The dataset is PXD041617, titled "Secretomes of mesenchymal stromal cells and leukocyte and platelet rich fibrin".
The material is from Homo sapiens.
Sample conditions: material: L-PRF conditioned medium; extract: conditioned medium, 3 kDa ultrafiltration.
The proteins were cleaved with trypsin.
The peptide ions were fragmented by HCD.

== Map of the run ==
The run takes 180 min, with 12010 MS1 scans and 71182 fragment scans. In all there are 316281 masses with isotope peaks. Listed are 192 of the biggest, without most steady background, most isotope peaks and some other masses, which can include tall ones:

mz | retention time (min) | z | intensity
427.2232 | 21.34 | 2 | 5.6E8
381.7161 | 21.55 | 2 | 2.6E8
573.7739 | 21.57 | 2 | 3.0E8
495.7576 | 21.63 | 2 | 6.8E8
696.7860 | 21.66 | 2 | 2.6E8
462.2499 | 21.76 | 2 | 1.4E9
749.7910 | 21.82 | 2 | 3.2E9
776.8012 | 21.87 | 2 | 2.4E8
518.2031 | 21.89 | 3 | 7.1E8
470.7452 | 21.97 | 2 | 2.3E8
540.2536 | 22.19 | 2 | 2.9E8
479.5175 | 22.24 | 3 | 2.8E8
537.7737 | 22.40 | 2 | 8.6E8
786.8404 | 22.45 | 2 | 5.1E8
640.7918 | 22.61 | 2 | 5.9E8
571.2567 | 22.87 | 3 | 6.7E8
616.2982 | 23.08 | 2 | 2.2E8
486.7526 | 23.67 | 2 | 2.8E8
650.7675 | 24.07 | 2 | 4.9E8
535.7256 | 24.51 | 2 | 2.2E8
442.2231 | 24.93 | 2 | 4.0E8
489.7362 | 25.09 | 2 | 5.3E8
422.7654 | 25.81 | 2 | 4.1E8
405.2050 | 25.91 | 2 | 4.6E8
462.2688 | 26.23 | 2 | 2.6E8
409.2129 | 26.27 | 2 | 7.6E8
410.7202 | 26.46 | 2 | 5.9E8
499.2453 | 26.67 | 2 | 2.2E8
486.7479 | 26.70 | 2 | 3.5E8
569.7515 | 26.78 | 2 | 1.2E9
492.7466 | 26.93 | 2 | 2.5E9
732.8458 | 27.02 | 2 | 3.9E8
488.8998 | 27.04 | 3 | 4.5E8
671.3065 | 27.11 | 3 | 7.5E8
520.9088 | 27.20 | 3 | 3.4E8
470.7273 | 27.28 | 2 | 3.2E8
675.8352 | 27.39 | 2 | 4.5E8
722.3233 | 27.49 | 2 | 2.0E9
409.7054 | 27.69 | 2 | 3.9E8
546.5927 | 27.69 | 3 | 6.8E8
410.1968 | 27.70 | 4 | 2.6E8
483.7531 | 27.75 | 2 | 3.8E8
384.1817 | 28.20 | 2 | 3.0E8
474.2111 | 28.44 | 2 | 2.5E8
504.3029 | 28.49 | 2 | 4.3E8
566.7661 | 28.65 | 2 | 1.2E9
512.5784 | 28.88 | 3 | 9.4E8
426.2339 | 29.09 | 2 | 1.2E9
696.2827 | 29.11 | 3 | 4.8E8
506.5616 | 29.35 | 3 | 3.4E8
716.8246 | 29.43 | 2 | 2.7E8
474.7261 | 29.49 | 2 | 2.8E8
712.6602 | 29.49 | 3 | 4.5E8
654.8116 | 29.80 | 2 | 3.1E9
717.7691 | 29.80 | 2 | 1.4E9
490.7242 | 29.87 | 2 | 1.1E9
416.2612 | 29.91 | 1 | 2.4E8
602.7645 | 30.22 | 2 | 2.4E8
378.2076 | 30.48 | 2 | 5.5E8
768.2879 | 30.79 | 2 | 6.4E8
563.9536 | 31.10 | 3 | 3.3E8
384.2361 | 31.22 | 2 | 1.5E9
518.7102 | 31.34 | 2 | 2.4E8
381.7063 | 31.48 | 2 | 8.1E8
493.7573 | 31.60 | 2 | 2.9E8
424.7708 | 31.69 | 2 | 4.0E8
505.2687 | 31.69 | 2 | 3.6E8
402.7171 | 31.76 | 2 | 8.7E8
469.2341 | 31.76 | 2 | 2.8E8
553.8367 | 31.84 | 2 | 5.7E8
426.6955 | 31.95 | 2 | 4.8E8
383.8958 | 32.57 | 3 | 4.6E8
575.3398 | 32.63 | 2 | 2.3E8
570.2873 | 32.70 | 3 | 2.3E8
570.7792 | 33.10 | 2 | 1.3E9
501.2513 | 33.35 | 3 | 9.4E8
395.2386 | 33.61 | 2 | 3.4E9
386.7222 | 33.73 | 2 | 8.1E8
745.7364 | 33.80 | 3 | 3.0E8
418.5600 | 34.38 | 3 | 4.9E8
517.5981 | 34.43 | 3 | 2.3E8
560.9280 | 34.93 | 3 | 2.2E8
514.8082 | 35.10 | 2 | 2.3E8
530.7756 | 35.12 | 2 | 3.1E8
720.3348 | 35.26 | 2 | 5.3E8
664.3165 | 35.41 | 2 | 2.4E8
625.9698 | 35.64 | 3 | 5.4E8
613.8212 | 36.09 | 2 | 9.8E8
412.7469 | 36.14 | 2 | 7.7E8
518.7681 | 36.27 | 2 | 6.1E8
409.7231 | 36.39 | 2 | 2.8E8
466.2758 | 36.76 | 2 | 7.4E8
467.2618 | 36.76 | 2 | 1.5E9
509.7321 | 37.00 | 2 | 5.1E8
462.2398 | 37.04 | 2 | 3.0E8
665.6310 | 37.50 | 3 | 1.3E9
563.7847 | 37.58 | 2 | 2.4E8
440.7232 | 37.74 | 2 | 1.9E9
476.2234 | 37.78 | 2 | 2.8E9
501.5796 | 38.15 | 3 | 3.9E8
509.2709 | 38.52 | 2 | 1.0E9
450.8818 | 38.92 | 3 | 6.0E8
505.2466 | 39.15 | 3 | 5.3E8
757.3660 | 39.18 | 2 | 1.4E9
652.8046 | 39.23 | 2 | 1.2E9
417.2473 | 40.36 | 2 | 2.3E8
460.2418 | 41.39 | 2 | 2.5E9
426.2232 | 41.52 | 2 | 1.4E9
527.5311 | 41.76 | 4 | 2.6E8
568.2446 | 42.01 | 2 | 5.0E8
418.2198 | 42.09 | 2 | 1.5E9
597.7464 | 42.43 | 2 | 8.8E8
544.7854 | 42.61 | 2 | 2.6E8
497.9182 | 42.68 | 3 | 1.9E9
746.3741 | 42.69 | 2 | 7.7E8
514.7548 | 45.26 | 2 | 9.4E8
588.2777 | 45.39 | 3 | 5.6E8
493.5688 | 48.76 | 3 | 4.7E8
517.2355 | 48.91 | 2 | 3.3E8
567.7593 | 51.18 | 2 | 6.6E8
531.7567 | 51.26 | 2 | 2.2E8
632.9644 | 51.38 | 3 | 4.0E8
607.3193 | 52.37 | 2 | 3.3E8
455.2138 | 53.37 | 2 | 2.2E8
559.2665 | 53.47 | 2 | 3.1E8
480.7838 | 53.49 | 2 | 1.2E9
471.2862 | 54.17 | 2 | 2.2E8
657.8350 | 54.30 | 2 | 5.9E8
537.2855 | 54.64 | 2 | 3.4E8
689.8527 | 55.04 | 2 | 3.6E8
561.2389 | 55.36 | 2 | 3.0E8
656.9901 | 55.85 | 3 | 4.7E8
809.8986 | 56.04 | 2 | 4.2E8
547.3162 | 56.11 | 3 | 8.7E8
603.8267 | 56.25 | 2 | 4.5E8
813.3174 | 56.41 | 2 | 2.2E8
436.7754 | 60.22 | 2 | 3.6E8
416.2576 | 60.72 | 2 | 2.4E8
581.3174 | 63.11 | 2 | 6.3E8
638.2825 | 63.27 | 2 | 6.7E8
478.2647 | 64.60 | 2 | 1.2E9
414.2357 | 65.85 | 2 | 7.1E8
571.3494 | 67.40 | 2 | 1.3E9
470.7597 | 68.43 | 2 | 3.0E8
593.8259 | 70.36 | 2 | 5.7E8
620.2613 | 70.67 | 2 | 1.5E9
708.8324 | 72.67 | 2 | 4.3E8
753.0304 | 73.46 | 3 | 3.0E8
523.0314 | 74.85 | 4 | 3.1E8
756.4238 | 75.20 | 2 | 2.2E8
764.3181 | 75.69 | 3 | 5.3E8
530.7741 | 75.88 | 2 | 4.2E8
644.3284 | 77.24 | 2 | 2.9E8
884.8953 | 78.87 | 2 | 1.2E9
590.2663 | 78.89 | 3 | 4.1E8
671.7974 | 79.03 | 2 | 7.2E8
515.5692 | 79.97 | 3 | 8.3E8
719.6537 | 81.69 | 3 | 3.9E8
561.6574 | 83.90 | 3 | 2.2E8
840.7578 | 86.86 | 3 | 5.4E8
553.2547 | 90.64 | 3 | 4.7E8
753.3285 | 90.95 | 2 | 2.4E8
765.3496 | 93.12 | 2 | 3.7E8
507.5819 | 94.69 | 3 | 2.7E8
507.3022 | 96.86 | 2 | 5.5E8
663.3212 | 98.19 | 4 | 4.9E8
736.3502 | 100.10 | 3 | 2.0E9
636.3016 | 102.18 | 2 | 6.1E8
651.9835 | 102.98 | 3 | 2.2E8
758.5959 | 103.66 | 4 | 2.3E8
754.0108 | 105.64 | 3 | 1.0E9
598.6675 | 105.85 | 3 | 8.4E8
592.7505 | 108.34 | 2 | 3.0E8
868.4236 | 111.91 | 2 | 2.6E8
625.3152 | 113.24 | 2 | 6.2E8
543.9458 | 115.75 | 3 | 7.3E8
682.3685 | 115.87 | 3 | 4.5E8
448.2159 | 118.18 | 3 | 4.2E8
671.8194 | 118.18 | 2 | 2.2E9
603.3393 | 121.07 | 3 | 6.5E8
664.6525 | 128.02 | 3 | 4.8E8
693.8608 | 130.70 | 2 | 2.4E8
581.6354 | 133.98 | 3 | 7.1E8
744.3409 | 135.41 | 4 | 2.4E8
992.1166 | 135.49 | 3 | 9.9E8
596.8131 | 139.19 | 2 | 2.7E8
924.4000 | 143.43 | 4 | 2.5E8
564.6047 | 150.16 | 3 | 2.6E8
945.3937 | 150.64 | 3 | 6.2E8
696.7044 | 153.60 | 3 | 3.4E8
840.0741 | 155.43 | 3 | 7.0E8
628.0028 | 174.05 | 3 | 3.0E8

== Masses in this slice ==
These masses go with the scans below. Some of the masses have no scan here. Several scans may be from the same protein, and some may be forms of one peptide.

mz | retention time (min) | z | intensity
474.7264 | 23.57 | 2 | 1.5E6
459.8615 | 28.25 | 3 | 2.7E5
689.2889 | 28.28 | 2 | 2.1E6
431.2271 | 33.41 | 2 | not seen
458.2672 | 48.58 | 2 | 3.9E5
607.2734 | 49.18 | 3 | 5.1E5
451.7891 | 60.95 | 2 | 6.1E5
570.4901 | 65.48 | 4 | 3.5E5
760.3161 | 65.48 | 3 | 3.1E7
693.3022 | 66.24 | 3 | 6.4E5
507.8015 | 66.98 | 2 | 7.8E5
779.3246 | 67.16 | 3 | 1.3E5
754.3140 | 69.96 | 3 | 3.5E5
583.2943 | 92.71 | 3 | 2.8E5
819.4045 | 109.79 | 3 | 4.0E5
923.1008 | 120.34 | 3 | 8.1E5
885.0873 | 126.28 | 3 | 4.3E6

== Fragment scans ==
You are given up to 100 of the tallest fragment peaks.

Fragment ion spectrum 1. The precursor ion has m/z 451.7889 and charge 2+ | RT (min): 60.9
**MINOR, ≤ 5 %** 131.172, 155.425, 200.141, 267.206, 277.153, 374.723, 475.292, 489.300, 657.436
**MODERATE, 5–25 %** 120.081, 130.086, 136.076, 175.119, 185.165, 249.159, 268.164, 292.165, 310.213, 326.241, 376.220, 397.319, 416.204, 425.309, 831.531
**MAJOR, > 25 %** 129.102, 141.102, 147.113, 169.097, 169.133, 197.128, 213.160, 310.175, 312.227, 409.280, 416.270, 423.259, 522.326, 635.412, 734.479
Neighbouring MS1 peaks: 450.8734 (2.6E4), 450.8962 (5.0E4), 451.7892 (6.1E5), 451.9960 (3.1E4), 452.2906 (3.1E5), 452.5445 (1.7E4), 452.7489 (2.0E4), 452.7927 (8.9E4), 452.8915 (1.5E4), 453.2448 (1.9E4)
Suggested sequence: APVLVIYK [99%]
From: Immunoglobulin lambda variable 3-25 (IGLV3-25, P01717) (or a close relative)
Peak labels:
  147.113 y1 +K
  310.175 y2 +Y
  423.259 y3 +I
  522.326 y4 +V
  635.412 y5 +L
  734.479 y6 +V
  831.531 y7 +P
  416.270 y7(2+)
  169.097 b2 +AP
  268.164 b3 +V
  129.102 y1-H2O
  130.086 y1-NH3
  292.165 y2-H2O
  141.102 a2
  169.133 internal PV-CO
  185.165 internal VL-CO
  197.128 internal PV
  213.160 internal VL
  249.159 internal IY-CO
  277.153 internal IY
  310.213 internal PVL
  312.227 internal VLV
  326.241 internal LVI
  376.220 internal VIY
  409.280 internal PVLV
  425.309 internal VLVI
  136.076 imm Y

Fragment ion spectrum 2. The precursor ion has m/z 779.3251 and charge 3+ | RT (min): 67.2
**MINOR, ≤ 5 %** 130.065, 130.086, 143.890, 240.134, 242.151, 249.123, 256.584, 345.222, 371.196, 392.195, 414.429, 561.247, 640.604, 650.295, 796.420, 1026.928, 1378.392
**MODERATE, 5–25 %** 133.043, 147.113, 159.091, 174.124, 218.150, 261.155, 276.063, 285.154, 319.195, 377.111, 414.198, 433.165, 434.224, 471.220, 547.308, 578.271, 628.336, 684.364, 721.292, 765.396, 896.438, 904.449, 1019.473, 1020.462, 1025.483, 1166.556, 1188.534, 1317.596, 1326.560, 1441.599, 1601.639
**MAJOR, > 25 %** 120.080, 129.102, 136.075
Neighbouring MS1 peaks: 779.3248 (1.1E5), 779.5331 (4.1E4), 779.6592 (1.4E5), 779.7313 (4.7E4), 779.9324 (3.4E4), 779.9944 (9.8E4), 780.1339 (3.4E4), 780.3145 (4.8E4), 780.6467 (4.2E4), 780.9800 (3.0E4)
Suggested sequence: (+57.02)-VQEGYTC(+57.02)DC(+57.02)FDGYHLDTAK [75%]; alternatively anything else [25%]
From: Latent-transforming growth factor beta-binding protein 1 (LTBP1, Q14766), if the peptide is right
Peak labels:
  147.113 y1 +K
  218.150 y2 +A
  319.195 y3 +T
  434.224 y4 +D
  547.308 y5 +L
  684.364 y6 +H
  904.449 y8 +GY
  1019.473 y9 +D
  1166.556 y10 +F
  1326.560 y11 +C(+57.02)
  1441.599 y12 +D
  1601.639 y13 +C(+57.02)
  285.154 b2 +(+57.02)-VQ
  414.198 b3 +E
  471.220 b4 +G
  130.086 y1-NH3
  129.102 a1
  276.063 internal C(+57.02)D
  377.111 internal TC(+57.02)D
  120.080 imm F
  133.043 imm C(cam)
  136.075 imm Y

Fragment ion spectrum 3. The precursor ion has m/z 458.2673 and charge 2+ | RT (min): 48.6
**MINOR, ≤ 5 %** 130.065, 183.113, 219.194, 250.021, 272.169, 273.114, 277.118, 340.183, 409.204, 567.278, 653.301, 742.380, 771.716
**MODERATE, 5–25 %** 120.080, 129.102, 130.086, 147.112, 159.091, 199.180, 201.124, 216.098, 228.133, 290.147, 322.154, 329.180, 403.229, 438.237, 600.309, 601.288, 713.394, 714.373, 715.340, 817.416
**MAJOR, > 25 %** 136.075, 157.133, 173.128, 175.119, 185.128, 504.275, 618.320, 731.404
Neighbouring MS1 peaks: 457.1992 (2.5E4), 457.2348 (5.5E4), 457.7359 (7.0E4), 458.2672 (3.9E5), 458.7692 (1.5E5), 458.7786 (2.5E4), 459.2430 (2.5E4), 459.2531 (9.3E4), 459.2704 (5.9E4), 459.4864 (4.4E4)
Suggested sequence: ALLNTLDR [99%]
From: Serine/threonine-protein phosphatase 2A activator (PTPA, Q15257)
Peak labels:
  175.119 y1 +R
  290.147 y2 +D
  403.229 y3 +L
  504.275 y4 +T
  618.320 y5 +N
  731.404 y6 +L
  185.128 b2 +AL
  600.309 y5-H2O
  601.288 y5-NH3
  713.394 y6-H2O
  714.373 y6-NH3
  157.133 a2
  216.098 internal NT
  228.133 internal LN
  329.180 internal LNT

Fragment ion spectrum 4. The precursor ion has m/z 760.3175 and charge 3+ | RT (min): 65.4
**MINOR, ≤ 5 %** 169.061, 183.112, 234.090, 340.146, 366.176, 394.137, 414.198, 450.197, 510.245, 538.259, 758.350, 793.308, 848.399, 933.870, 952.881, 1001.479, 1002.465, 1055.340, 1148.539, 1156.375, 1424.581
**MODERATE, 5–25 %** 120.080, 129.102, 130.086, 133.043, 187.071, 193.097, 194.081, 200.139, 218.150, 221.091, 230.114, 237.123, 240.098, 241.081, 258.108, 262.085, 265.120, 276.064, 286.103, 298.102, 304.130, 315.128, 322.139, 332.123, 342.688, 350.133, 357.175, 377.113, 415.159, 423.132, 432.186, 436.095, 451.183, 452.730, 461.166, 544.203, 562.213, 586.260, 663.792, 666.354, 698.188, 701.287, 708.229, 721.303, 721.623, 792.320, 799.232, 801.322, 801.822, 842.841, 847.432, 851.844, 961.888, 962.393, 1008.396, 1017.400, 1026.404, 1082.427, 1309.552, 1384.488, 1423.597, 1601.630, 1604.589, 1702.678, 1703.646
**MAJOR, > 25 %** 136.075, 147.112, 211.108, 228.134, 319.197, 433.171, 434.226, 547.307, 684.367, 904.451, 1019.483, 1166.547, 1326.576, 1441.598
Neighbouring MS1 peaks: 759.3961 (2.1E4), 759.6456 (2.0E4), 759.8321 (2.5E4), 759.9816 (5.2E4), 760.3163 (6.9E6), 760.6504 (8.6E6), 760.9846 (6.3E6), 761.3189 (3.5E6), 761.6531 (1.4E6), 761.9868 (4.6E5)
Suggested sequence: VQEGYTC(+57.02)DC(+57.02)FDGYHLDTAK [99%]
From: Latent-transforming growth factor beta-binding protein 1 (LTBP1, Q14766)
Peak labels:
  147.112 y1 +K
  218.150 y2 +A
  319.197 y3 +T
  434.226 y4 +D
  547.307 y5 +L
  684.367 y6 +H
  342.688 y6(2+)
  847.432 y7 +Y
  904.451 y8 +G
  452.730 y8(2+)
  1019.483 y9 +D
  510.245 y9(2+)
  1166.547 y10 +F
  1326.576 y11 +C(+57.02)
  663.792 y11(2+)
  1441.598 y12 +D
  721.303 y12(2+)
  1601.630 y13 +C(+57.02)
  801.322 y13(2+)
  1702.678 y14 +T
  851.844 y14(2+)
  961.888 y16(2+) +GY
  1026.404 y17(2+) +E
  228.134 b2 +VQ
  357.175 b3 +E
  414.198 b4 +G
  129.102 y1-H2O
  130.086 y1-NH3
  666.354 y6-H2O
  1001.479 y9-H2O
  1002.465 y9-NH3
  1148.539 y10-H2O
  1309.552 y11-NH3
  1423.597 y12-H2O
  1424.581 y12-NH3
  792.320 y13-H2O(2+)
  842.841 y14-H2O(2+)
  952.881 y16-H2O(2+)
  1017.400 y17-H2O(2+)
  211.108 b2-NH3
  340.146 b3-NH3
  200.139 a2
  169.061 internal EG-H2O
  187.071 internal EG
  193.097 internal GY-CO
  221.091 internal GY
  230.114 internal QE-CO
  234.090 internal TC(+57.02)-CO
  237.123 internal YT-CO
  240.098 internal QE-H2O
  258.108 internal QE
  262.085 internal TC(+57.02)
  265.120 internal YT
  276.064 internal C(+57.02)D
  304.130 internal GYT-H2O
  315.128 internal QEG
  322.139 internal GYT
  332.123 internal EGY-H2O
  350.133 internal EGY
  366.176 internal HLD
  377.113 internal TC(+57.02)D
  423.132 internal DC(+57.02)F
  436.095 internal C(+57.02)DC(+57.02)
  451.183 internal EGYT
  120.080 imm F
  133.043 imm C(cam)
  136.075 imm Y
  801.822 y13(2+) iso1
  962.393 y16(2+) iso1

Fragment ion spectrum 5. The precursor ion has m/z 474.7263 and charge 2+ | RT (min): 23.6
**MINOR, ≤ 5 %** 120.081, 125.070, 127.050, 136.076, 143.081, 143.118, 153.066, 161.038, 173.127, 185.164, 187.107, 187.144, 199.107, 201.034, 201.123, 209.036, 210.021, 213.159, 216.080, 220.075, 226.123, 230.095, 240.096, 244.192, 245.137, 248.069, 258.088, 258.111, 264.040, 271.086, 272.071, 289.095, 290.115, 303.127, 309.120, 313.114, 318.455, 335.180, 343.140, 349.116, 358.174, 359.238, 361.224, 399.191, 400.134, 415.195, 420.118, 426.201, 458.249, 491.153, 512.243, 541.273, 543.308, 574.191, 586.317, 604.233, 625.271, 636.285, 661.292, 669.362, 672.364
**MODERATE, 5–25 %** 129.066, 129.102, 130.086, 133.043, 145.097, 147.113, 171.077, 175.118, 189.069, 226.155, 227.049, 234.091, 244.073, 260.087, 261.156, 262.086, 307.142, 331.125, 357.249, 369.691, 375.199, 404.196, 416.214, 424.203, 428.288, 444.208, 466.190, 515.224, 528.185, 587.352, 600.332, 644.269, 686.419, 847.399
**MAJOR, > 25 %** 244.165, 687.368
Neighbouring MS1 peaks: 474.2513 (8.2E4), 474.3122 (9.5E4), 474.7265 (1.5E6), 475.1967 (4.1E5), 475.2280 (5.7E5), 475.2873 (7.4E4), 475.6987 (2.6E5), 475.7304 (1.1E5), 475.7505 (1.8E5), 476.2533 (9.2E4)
Suggested sequence: TC(+57.02)SGDALPK [99%]
From: Immunoglobulin lambda variable 3-25 (IGLV3-25, P01717) (or a close relative)
Peak labels:
  147.113 y1 +K
  244.165 y2 +P
  357.249 y3 +L
  428.288 y4 +A
  543.308 y5 +D
  600.332 y6 +G
  687.368 y7 +S
  847.399 y8 +C(+57.02)
  424.203 y8(2+)
  262.086 b2 +TC(+57.02)
  349.116 b3 +S
  129.102 y1-H2O
  130.086 y1-NH3
  226.155 y2-H2O
  669.362 y7-H2O
  335.180 y7-H2O(2+)
  415.195 y8-H2O(2+)
  244.073 b2-H2O
  574.191 b6-H2O
  234.091 a2
  220.075 internal C(+57.02)S-CO
  248.069 internal C(+57.02)S
  260.087 internal SGD
  331.125 internal SGDA
  420.118 internal C(+57.02)SGD
  133.043 imm C(cam)

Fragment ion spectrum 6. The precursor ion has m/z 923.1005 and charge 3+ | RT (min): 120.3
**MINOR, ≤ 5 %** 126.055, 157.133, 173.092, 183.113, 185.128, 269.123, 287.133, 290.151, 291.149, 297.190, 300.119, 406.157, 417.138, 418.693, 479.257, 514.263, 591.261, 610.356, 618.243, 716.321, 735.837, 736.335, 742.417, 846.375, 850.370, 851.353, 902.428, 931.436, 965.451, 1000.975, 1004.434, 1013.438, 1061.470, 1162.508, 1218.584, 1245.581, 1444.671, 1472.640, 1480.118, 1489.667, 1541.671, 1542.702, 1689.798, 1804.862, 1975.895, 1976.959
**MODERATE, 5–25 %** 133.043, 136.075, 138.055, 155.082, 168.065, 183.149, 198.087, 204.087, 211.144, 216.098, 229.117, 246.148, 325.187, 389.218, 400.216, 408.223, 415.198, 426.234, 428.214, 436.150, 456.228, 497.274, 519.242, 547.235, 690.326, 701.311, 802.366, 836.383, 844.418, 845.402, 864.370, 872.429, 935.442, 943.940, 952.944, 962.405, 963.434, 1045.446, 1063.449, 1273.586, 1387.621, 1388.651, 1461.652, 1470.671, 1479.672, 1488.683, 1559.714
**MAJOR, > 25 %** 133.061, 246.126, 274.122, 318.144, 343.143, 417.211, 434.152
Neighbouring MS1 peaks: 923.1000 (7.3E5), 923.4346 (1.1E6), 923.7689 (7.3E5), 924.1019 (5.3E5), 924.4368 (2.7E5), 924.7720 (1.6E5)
Suggested sequence: C(+57.02)LC(+57.02)LPGYVPSDKPNYC(+57.02)TPLNTALN [90%]
From: Latent-transforming growth factor beta-binding protein 1 (LTBP1, Q14766)
Peak labels:
  133.061 y1 +N
  246.148 y2 +L
  742.417 y7
  1804.862 y16
  274.122 b2 +C(+57.02)L
  434.152 b3 +C(+57.02)
  547.235 b4 +L
  701.311 b6 +PG
  864.370 b7 +Y
  963.434 b8 +V
  1013.438 b17(2+)
  229.117 y2-NH3
  400.216 y4-H2O
  514.263 y5-H2O
  802.366 y14-NH3(2+)
  1689.798 y15-H2O
  845.402 y15-H2O(2+)
  943.940 y17-NH3(2+)
  846.375 b7-H2O
  1470.671 b13-NH3
  735.837 b13-NH3(2+)
  1004.434 b17-H2O(2+)
  133.043 a1
  246.126 a2
  406.157 a3
  519.242 a4
  836.383 a7
  935.442 a8
  155.082 internal PG
  157.133 internal AL-CO
  173.092 internal TA
  183.149 internal LP-CO
  185.128 internal AL
  198.087 internal NT-H2O
  211.144 internal LP
  216.098 internal NT
  269.123 internal NTA-H2O
  287.133 internal NTA
  300.119 internal PSD
  318.144 internal PGY
  325.187 internal PLN
  417.211 internal PGYV
  426.234 internal TPLN
  428.214 internal PSDK
  497.274 internal PLNTA
  610.356 internal PLNTAL
  136.075 imm Y
  736.335 b13-NH3(2+) iso1

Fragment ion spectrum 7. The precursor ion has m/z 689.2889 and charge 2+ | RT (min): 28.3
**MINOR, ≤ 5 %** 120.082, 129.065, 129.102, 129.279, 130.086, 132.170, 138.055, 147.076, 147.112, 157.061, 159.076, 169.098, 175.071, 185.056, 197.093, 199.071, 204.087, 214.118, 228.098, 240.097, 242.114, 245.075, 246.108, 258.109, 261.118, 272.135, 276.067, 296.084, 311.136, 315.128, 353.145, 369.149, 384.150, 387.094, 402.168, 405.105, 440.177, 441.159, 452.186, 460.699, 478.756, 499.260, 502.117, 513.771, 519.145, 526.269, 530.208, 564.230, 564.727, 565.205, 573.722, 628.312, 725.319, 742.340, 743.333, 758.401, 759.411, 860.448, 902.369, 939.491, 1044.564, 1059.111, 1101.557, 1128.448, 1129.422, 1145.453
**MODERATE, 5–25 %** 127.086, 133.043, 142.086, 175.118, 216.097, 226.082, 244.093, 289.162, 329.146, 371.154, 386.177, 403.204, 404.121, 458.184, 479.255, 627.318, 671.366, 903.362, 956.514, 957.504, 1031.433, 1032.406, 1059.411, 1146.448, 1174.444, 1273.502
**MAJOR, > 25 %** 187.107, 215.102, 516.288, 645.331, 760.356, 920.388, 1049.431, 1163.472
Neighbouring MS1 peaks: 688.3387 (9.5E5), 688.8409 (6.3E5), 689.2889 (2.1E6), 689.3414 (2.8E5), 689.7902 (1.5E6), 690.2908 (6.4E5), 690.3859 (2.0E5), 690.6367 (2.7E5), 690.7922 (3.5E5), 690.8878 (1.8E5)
Suggested sequence: DVNEC(+57.02)DELNNR [99%]
From: Latent-transforming growth factor beta-binding protein 1 (LTBP1, Q14766)
Peak labels:
  175.118 y1 +R
  289.162 y2 +N
  403.204 y3 +N
  516.288 y4 +L
  645.331 y5 +E
  760.356 y6 +D
  920.388 y7 +C(+57.02)
  460.699 y7(2+)
  1049.431 y8 +E
  1163.472 y9 +N
  215.102 b2 +DV
  329.146 b3 +N
  458.184 b4 +E
  272.135 y2-NH3
  386.177 y3-NH3
  499.260 y4-NH3
  627.318 y5-H2O
  742.340 y6-H2O
  743.333 y6-NH3
  903.362 y7-NH3
  452.186 y7-NH3(2+)
  1032.406 y8-NH3
  1145.453 y9-H2O
  1146.448 y9-NH3
  573.722 y9-NH3(2+)
  197.093 b2-H2O
  311.136 b3-H2O
  440.177 b4-H2O
  441.159 b4-NH3
  187.107 a2
  214.118 internal VN
  216.097 internal NE-CO
  226.082 internal NE-H2O
  244.093 internal NE
  245.075 internal DE
  276.067 internal C(+57.02)D
  387.094 internal EC(+57.02)D-H2O
  404.121 internal NEC(+57.02)
  405.105 internal EC(+57.02)D
  133.043 imm C(cam)

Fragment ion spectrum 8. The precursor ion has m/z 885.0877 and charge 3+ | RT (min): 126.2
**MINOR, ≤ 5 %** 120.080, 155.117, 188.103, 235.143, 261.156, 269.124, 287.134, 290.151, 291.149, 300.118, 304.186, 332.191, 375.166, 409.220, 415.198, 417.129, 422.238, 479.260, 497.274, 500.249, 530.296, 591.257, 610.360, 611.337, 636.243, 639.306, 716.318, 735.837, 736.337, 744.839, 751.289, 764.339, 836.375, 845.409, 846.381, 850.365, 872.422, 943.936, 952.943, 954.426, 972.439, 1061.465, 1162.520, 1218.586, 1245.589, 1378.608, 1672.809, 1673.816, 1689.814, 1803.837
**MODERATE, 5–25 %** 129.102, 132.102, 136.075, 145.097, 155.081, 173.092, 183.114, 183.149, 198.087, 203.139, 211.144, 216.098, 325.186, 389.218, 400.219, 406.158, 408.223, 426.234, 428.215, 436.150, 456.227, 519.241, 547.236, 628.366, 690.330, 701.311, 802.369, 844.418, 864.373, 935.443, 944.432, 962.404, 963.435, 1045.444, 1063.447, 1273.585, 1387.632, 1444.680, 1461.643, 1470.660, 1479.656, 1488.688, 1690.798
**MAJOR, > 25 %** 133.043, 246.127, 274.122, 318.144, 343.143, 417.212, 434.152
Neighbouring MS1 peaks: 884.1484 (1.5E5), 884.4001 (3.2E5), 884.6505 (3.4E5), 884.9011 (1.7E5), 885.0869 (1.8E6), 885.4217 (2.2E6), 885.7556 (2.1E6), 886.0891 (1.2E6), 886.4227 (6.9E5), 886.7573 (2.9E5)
Relative to scan 6, the neutral mass is about 114.04 Da lighter. The peaks in common include scan 6's b2, b3, b4, b6, b7 and b8. Shifted by that mass: scan 6's y7 to 628.366 (y6 here), y16 to 1690.798 (y15 here).
Suggested sequence: C(+57.02)LC(+57.02)LPGYVPSDKPNYC(+57.02)TPLNTAL [90%]
From: Latent-transforming growth factor beta-binding protein 1 (LTBP1, Q14766)
Peak labels:
  132.102 y1 +L
  203.139 y2 +A
  304.186 y3 +T
  628.366 y6 +PLN
  1690.798 y15
  274.122 b2 +C(+57.02)L
  434.152 b3 +C(+57.02)
  547.236 b4 +L
  701.311 b6 +PG
  864.373 b7 +Y
  963.435 b8 +V
  400.219 y4-H2O
  610.360 y6-H2O
  611.337 y6-NH3
  872.422 y8-NH3
  1245.589 y11-H2O
  1672.809 y15-H2O
  735.837 b13-NH3(2+)
  133.043 a1
  246.127 a2
  406.158 a3
  519.241 a4
  836.375 a7
  935.443 a8
  145.097 internal TA-CO
  155.081 internal PG
  173.092 internal TA
  183.149 internal LP-CO
  188.103 internal NT-CO
  198.087 internal NT-H2O
  211.144 internal LP
  216.098 internal NT
  269.124 internal NTA-H2O
  287.134 internal NTA
  300.118 internal PSD
  318.144 internal PGY
  325.186 internal PLN
  375.166 internal PNY
  417.212 internal PGYV
  426.234 internal TPLN
  428.215 internal PSDK
  497.274 internal PLNTA
  636.243 internal PNYC(+57.02)T
  639.306 internal PSDKPN
  136.075 imm Y
  736.337 b13-NH3(2+) iso1
  1673.816 y15-H2O iso1

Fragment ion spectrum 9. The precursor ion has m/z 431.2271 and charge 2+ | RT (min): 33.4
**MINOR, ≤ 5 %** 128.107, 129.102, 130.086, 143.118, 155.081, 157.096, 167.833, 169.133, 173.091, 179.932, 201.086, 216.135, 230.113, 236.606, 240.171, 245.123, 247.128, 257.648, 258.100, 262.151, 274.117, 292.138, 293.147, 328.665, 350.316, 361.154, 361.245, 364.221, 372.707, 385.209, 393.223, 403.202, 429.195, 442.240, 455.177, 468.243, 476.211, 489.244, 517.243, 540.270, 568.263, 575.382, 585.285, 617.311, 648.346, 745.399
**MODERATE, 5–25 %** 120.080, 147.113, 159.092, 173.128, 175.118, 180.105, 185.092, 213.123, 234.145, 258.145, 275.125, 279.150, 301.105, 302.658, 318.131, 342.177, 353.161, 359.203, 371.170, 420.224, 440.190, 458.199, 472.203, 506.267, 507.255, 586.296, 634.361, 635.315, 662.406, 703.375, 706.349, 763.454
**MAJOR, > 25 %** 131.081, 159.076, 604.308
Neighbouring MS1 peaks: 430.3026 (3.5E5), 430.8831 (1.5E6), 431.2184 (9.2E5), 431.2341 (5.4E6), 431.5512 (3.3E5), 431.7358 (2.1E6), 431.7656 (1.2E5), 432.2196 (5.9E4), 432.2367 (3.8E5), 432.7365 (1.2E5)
Suggested sequence: SAVPSWSK [99%]
From: Serine/threonine-protein phosphatase 2A activator (PTPA, Q15257)
Peak labels:
  147.113 y1 +K
  234.145 y2 +S
  420.224 y3 +W
  507.255 y4 +S
  604.308 y5 +P
  302.658 y5(2+)
  703.375 y6 +V
  159.076 b2 +SA
  258.145 b3 +V
  129.102 y1-H2O
  130.086 y1-NH3
  216.135 y2-H2O
  489.244 y4-H2O
  245.123 y4-H2O(2+)
  586.296 y5-H2O
  131.081 a2
  157.096 internal PS-CO
  185.092 internal PS
  274.117 internal SW
  353.161 internal PSW-H2O
  371.170 internal PSW
  159.092 imm W

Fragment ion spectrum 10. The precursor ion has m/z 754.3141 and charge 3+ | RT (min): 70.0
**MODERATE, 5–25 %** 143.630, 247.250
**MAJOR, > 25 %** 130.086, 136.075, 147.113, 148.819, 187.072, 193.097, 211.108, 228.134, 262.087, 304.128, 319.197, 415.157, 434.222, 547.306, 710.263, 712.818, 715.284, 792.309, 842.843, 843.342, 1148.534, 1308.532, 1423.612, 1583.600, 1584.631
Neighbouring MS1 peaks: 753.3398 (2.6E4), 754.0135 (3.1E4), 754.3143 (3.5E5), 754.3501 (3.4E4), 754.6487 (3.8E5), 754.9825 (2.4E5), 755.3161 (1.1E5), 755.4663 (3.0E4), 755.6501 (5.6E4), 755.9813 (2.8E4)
Compared with scan 4, the neutral mass is about 18.01 Da lighter. Shared peaks include scan 4's b2, y1, y3, y4 and y5. Moved by the same mass, divided by the ion's charge: scan 4's y10 to 1148.534, y13 to 1583.600, y13(2+) to 792.309, y14(2+) to 842.843.
Suggested sequence: VQEGYTC(+57.02)DC(+57.02)FD(-18.01)GYHLDTAK [75%]; alternatively VQEGYTC(+57.02)D(-18.01)C(+57.02)FDGYHLDTAK [5%]; alternatively anything else [20%]
The peaks do not settle the modification site.
From: Latent-transforming growth factor beta-binding protein 1 (LTBP1, Q14766), if the peptide is right
Peak labels, taking the likeliest candidate:
  147.113 y1 +K
  319.197 y3 +TA
  434.222 y4 +D
  547.306 y5 +L
  1148.534 y10
  1583.600 y13 +C(+57.02)DC(+57.02)
  792.309 y13(2+)
  842.843 y14(2+) +T
  228.134 b2 +VQ
  130.086 y1-NH3
  211.108 b2-NH3
  187.072 internal EG
  262.087 internal TC(+57.02)
  136.075 imm Y
  843.342 y14(2+) iso1

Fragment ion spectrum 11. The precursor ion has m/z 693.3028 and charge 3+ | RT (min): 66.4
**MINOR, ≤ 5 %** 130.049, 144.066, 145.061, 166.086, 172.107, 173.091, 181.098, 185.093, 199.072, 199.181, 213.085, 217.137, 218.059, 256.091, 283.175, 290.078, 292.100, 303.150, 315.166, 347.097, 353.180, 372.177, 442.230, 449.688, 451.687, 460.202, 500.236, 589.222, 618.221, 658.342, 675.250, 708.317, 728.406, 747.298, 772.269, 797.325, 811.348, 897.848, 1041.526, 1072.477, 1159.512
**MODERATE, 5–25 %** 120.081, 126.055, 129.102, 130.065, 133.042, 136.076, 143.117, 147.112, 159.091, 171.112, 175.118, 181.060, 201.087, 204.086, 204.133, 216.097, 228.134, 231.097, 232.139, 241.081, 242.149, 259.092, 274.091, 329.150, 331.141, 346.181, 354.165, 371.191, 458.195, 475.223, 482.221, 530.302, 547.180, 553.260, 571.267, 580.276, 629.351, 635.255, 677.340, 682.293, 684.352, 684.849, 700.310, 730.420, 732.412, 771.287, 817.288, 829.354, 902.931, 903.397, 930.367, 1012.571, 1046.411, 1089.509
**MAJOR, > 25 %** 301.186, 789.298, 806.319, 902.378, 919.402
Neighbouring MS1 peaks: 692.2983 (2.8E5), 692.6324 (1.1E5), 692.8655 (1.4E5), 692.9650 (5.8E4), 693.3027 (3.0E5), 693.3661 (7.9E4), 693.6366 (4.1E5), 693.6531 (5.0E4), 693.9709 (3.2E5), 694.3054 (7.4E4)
Suggested sequence: EELQAEEC(+57.02)GILNGC(+57.02)ENGR [99%]
From: Latent-transforming growth factor beta-binding protein 1 (LTBP1, Q14766)
Peak labels:
  175.118 y1 +R
  232.139 y2 +G
  346.181 y3 +N
  475.223 y4 +E
  635.255 y5 +C(+57.02)
  806.319 y7 +NG
  919.402 y8 +L
  460.202 y8(2+)
  1089.509 y10 +GI
  259.092 b2 +EE
  372.177 b3 +L
  500.236 b4 +Q
  571.267 b5 +A
  700.310 b6 +E
  829.354 b7 +E
  1046.411 b9 +C(+57.02)G
  329.150 y3-NH3
  458.195 y4-NH3
  618.221 y5-NH3
  675.250 y6-NH3
  789.298 y7-NH3
  902.378 y8-NH3
  451.687 y8-NH3(2+)
  1072.477 y10-NH3
  241.081 b2-H2O
  354.165 b3-H2O
  482.221 b4-H2O
  553.260 b5-H2O
  682.293 b6-H2O
  811.348 b7-H2O
  231.097 a2
  143.117 internal GI-CO
  171.112 internal GI
  173.091 internal AE-CO
  201.087 internal AE
  218.059 internal C(+57.02)G
  228.134 internal LN
  242.149 internal LQ
  290.078 internal EC(+57.02)
  331.141 internal C(+57.02)GI
  353.180 internal ELQ-H2O
  371.191 internal ELQ
  442.230 internal ELQA
  133.042 imm C(cam)

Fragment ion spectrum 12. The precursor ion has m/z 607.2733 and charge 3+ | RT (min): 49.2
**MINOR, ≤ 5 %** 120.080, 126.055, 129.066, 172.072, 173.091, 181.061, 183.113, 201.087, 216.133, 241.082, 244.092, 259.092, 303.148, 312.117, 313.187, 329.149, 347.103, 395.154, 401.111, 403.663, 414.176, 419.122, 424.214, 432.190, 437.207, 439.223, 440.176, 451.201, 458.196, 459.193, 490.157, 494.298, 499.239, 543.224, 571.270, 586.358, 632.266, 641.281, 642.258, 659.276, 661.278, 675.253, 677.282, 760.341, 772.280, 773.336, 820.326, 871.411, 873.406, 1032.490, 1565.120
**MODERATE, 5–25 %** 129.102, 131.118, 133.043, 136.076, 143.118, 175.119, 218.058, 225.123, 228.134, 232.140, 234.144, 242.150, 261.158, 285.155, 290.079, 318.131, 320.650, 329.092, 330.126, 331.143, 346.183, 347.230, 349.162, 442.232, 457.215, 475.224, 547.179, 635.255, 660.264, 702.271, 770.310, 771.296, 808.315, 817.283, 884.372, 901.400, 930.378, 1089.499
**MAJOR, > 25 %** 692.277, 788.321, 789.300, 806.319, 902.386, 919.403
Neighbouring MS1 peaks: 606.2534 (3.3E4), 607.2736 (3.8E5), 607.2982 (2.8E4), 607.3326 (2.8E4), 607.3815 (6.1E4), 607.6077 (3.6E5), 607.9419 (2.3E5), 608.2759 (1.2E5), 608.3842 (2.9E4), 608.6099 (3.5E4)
Compared with scan 11, the neutral mass is about 258.09 Da lighter. Recurring here: scan 11's y1, y2, y3, y4, y5, y7, y8 and y10. Moved by the same mass: that scan's b4 to 242.150 (b2 here), b5 to 313.187 (b3 here), b6 to 442.232 (b4 here), b7 to 571.270 (b5 here), b9 to 788.321 (b7 here).
Suggested sequence: LQAEEC(+57.02)GILNGC(+57.02)ENGR [99%]
From: Latent-transforming growth factor beta-binding protein 1 (LTBP1, Q14766) (or a close relative)
Peak labels:
  175.119 y1 +R
  232.140 y2 +G
  346.183 y3 +N
  475.224 y4 +E
  635.255 y5 +C(+57.02)
  318.131 y5(2+)
  692.277 y6 +G
  806.319 y7 +N
  403.663 y7(2+)
  919.403 y8 +L
  1032.490 y9 +I
  1089.499 y10 +G
  242.150 b2 +LQ
  313.187 b3 +A
  442.232 b4 +E
  571.270 b5 +E
  788.321 b7 +C(+57.02)G
  901.400 b8 +I
  457.215 y4-H2O
  458.196 y4-NH3
  675.253 y6-NH3
  789.300 y7-NH3
  395.154 y7-NH3(2+)
  451.201 y8-H2O(2+)
  225.123 b2-NH3
  424.214 b4-H2O
  770.310 b7-H2O
  771.296 b7-NH3
  884.372 b8-NH3
  873.406 a8
  172.072 internal NG
  173.091 internal AE-CO
  201.087 internal AE
  218.058 internal C(+57.02)G
  228.134 internal LN
  241.082 internal EE-H2O
  244.092 internal EN
  259.092 internal EE
  285.155 internal LNG
  290.079 internal EC(+57.02)
  312.117 internal AEE-H2O
  329.092 internal EC(+57.02)G-H2O
  330.126 internal AEE
  331.143 internal C(+57.02)GI
  347.103 internal EC(+57.02)G
  401.111 internal EEC(+57.02)-H2O
  419.122 internal EEC(+57.02)
  490.157 internal AEEC(+57.02)
  133.043 imm C(cam)

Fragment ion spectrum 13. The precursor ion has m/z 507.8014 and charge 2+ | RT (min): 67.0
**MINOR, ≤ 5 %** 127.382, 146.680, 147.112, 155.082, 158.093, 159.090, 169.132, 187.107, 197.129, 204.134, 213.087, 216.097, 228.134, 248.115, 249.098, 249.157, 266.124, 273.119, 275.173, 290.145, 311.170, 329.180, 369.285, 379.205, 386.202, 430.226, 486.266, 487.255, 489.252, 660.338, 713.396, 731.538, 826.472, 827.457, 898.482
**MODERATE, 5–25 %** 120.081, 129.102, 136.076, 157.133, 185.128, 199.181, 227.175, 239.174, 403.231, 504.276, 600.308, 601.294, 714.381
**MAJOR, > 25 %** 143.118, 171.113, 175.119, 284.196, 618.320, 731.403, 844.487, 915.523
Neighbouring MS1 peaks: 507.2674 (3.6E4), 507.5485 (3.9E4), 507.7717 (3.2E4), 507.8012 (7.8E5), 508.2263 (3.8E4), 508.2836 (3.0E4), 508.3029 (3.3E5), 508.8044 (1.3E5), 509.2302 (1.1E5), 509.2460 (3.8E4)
Against scan 3, the neutral mass is about 99.07 Da heavier. The peaks in common include scan 3's y1, y2, y3, y4, y5 and y6. Shifted by that mass: scan 3's b2 to 284.196 (b3 here).
Suggested sequence: VALLNTLDR [99%]
From: Serine/threonine-protein phosphatase 2A activator (PTPA, Q15257)
Peak labels:
  175.119 y1 +R
  290.145 y2 +D
  403.231 y3 +L
  504.276 y4 +T
  618.320 y5 +N
  731.403 y6 +L
  844.487 y7 +L
  915.523 y8 +A
  171.113 b2 +VA
  284.196 b3 +L
  158.093 y1-NH3
  273.119 y2-NH3
  386.202 y3-NH3
  486.266 y4-H2O
  487.255 y4-NH3
  600.308 y5-H2O
  601.294 y5-NH3
  713.396 y6-H2O
  714.381 y6-NH3
  826.472 y7-H2O
  827.457 y7-NH3
  143.118 a2
  157.133 internal AL-CO
  185.128 internal AL
  199.181 internal LL-CO
  216.097 internal NT
  227.175 internal LL
  228.134 internal LN
  311.170 internal LNT-H2O
  329.180 internal LNT

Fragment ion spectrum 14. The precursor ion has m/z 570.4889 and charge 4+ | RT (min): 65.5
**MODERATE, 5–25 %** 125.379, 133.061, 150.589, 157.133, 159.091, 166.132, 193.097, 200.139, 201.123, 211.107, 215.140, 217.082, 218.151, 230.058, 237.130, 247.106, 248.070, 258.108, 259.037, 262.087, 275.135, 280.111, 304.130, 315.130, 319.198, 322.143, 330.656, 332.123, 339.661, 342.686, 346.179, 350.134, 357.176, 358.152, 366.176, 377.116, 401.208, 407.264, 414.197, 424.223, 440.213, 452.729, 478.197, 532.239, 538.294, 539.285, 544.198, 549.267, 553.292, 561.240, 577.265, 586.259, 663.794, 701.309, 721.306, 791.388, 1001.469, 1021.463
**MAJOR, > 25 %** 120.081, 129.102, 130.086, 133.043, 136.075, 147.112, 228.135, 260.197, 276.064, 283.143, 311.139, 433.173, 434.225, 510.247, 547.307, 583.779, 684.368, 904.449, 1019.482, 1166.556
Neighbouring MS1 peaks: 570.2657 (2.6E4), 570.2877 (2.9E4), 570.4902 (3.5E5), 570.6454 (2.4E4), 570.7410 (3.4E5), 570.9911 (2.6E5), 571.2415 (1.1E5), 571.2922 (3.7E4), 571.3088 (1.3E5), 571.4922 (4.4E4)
The same neutral mass as scan 4, at another charge and at about the same time. Recurring here: that scan's y6(2+), y8, y8(2+), y9, y9(2+), y10, y11(2+) and y12(2+).
Suggested sequence: VQEGYTC(+57.02)DC(+57.02)FDGYHLDTAK [99%]
From: Latent-transforming growth factor beta-binding protein 1 (LTBP1, Q14766)
Peak labels:
  147.112 y1 +K
  218.151 y2 +A
  319.198 y3 +T
  434.225 y4 +D
  547.307 y5 +L
  684.368 y6 +H
  342.686 y6(2+)
  424.223 y7(2+) +Y
  283.143 y7(3+)
  904.449 y8 +G
  452.729 y8(2+)
  1019.482 y9 +D
  510.247 y9(2+)
  1166.556 y10 +F
  583.779 y10(2+)
  663.794 y11(2+) +C(+57.02)
  721.306 y12(2+) +D
  228.135 b2 +VQ
  357.176 b3 +E
  414.197 b4 +G
  577.265 b5 +Y
  129.102 y1-H2O
  130.086 y1-NH3
  201.123 y2-NH3
  1001.469 y9-H2O
  211.107 b2-NH3
  200.139 a2
  549.267 a5
  217.082 internal DT
  248.070 internal C(+57.02)D-CO
  258.108 internal QE
  262.087 internal TC(+57.02)
  276.064 internal C(+57.02)D
  315.130 internal QEG
  332.123 internal EGY-H2O
  350.134 internal EGY
  358.152 internal GYH
  366.176 internal HLD
  377.116 internal TC(+57.02)D
  478.197 internal QEGY
  120.081 imm F
  133.043 imm C(cam)
  136.075 imm Y

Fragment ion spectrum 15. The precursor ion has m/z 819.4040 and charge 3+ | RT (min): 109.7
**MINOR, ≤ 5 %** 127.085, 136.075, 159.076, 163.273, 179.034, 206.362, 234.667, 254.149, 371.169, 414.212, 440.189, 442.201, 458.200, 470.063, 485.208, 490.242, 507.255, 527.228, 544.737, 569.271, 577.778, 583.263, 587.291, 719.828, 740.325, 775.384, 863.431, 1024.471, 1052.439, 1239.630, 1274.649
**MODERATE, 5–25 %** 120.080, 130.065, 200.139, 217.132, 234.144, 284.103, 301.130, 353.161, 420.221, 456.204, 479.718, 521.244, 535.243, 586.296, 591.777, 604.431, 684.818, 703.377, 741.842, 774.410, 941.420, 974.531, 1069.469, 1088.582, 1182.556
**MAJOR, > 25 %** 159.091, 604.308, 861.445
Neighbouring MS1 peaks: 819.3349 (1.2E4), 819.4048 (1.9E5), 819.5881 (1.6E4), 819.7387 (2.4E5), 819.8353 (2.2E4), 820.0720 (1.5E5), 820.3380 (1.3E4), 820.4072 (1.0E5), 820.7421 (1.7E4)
Compared with scan 9, this peptide measures about 1594.75 Da heavier. Recurring here: scan 9's y2, y3, y4, y5 and y6.
Suggested sequence: TGPFAEHSNQLWNISAVPSWSK [99%]
From: Serine/threonine-protein phosphatase 2A activator (PTPA, Q15257)
Peak labels:
  234.144 y2 +SK
  420.221 y3 +W
  507.255 y4 +S
  604.308 y5 +P
  703.377 y6 +V
  774.410 y7 +A
  861.445 y8 +S
  974.531 y9 +I
  1088.582 y10 +N
  1274.649 y11 +W
  159.076 b2 +TG
  941.420 b9
  1069.469 b10 +Q
  535.243 b10(2+)
  1182.556 b11 +L
  591.777 b11(2+)
  684.818 b12(2+) +W
  741.842 b13(2+) +N
  586.296 y5-H2O
  1052.439 b10-NH3
  583.263 b11-NH3(2+)
  301.130 internal WN
  353.161 internal PSW-H2O
  371.169 internal PSW
  414.212 internal LWN
  458.200 internal PSWS
  120.080 imm F
  159.091 imm W

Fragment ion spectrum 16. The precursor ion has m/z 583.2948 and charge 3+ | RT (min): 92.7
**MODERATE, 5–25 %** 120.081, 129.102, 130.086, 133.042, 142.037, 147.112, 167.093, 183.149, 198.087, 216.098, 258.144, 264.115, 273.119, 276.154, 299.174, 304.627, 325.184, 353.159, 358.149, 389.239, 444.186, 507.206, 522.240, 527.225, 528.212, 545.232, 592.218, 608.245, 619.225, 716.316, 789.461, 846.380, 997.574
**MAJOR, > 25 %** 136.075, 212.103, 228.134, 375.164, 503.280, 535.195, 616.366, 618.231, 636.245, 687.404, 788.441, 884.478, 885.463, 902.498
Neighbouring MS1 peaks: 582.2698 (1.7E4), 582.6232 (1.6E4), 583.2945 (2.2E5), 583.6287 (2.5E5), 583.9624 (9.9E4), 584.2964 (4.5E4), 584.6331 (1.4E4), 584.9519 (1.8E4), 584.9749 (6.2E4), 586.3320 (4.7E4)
Suggested sequence: PNYC(+57.02)TPLNTALNLEK [99%]
From: Latent-transforming growth factor beta-binding protein 1 (LTBP1, Q14766)
Peak labels:
  147.112 y1 +K
  276.154 y2 +E
  389.239 y3 +L
  503.280 y4 +N
  616.366 y5 +L
  687.404 y6 +A
  902.498 y8 +NT
  212.103 b2 +PN
  375.164 b3 +Y
  535.195 b4 +C(+57.02)
  636.245 b5 +T
  846.380 b7 +PL
  129.102 y1-H2O
  130.086 y1-NH3
  258.144 y2-H2O
  884.478 y8-H2O
  885.463 y8-NH3
  997.574 y9-H2O
  618.231 b5-H2O
  608.245 a5
  198.087 internal NT-H2O
  216.098 internal NT
  228.134 internal LN
  325.184 internal PLN
  133.042 imm C(cam)
  136.075 imm Y

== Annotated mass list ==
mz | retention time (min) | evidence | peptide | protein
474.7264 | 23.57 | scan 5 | TC(+57.02)SGDALPK | IGLV3-25 (or a close relative)
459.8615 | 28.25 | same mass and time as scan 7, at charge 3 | DVNEC(+57.02)DELNNR | LTBP1
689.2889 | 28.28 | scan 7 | DVNEC(+57.02)DELNNR | LTBP1
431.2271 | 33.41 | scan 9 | SAVPSWSK | PTPA
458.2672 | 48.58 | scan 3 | ALLNTLDR | PTPA
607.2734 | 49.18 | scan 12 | LQAEEC(+57.02)GILNGC(+57.02)ENGR | LTBP1 (or a close relative)
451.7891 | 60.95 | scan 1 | APVLVIYK | IGLV3-25 (or a close relative)
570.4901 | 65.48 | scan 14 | VQEGYTC(+57.02)DC(+57.02)FDGYHLDTAK | LTBP1
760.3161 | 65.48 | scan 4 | VQEGYTC(+57.02)DC(+57.02)FDGYHLDTAK | LTBP1
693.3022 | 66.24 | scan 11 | EELQAEEC(+57.02)GILNGC(+57.02)ENGR | LTBP1
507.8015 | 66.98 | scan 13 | VALLNTLDR | PTPA
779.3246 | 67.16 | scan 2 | (+57.02)-VQEGYTC(+57.02)DC(+57.02)FDGYHLDTAK (uncertain) | LTBP1, if the peptide is right
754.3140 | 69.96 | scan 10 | VQEGYTC(+57.02)DC(+57.02)FD(-18.01)GYHLDTAK (uncertain) | LTBP1, if the peptide is right
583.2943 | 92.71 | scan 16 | PNYC(+57.02)TPLNTALNLEK | LTBP1
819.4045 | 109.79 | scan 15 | TGPFAEHSNQLWNISAVPSWSK | PTPA
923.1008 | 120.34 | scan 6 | C(+57.02)LC(+57.02)LPGYVPSDKPNYC(+57.02)TPLNTALN | LTBP1
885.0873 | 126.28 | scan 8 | C(+57.02)LC(+57.02)LPGYVPSDKPNYC(+57.02)TPLNTAL | LTBP1

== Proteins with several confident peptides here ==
- Scans 1 and 5: 2 peptides of Immunoglobulin lambda variable 3-25 (IGLV3-25, P01717). These scans cover residues 40-48 and 61-68 of its 112 residues. Each could also come from a close relative.
- Scans 3, 9, 13 and 15: 4 peptides of Serine/threonine-protein phosphatase 2A activator (PTPA, Q15257). These scans cover residues 113-121 and 300-321 of its 358 residues.
- Scans 4, 6, 7, 8, 11, 12, 14 and 16: 7 peptides of Latent-transforming growth factor beta-binding protein 1 (LTBP1, Q14766). These scans cover residues 1618-1635, 1639-1657, 1662-1672 and 1690-1716 of its 1721 residues. 1 of the peptides could also come from a close relative. Scans 2 and 10 may belong here too.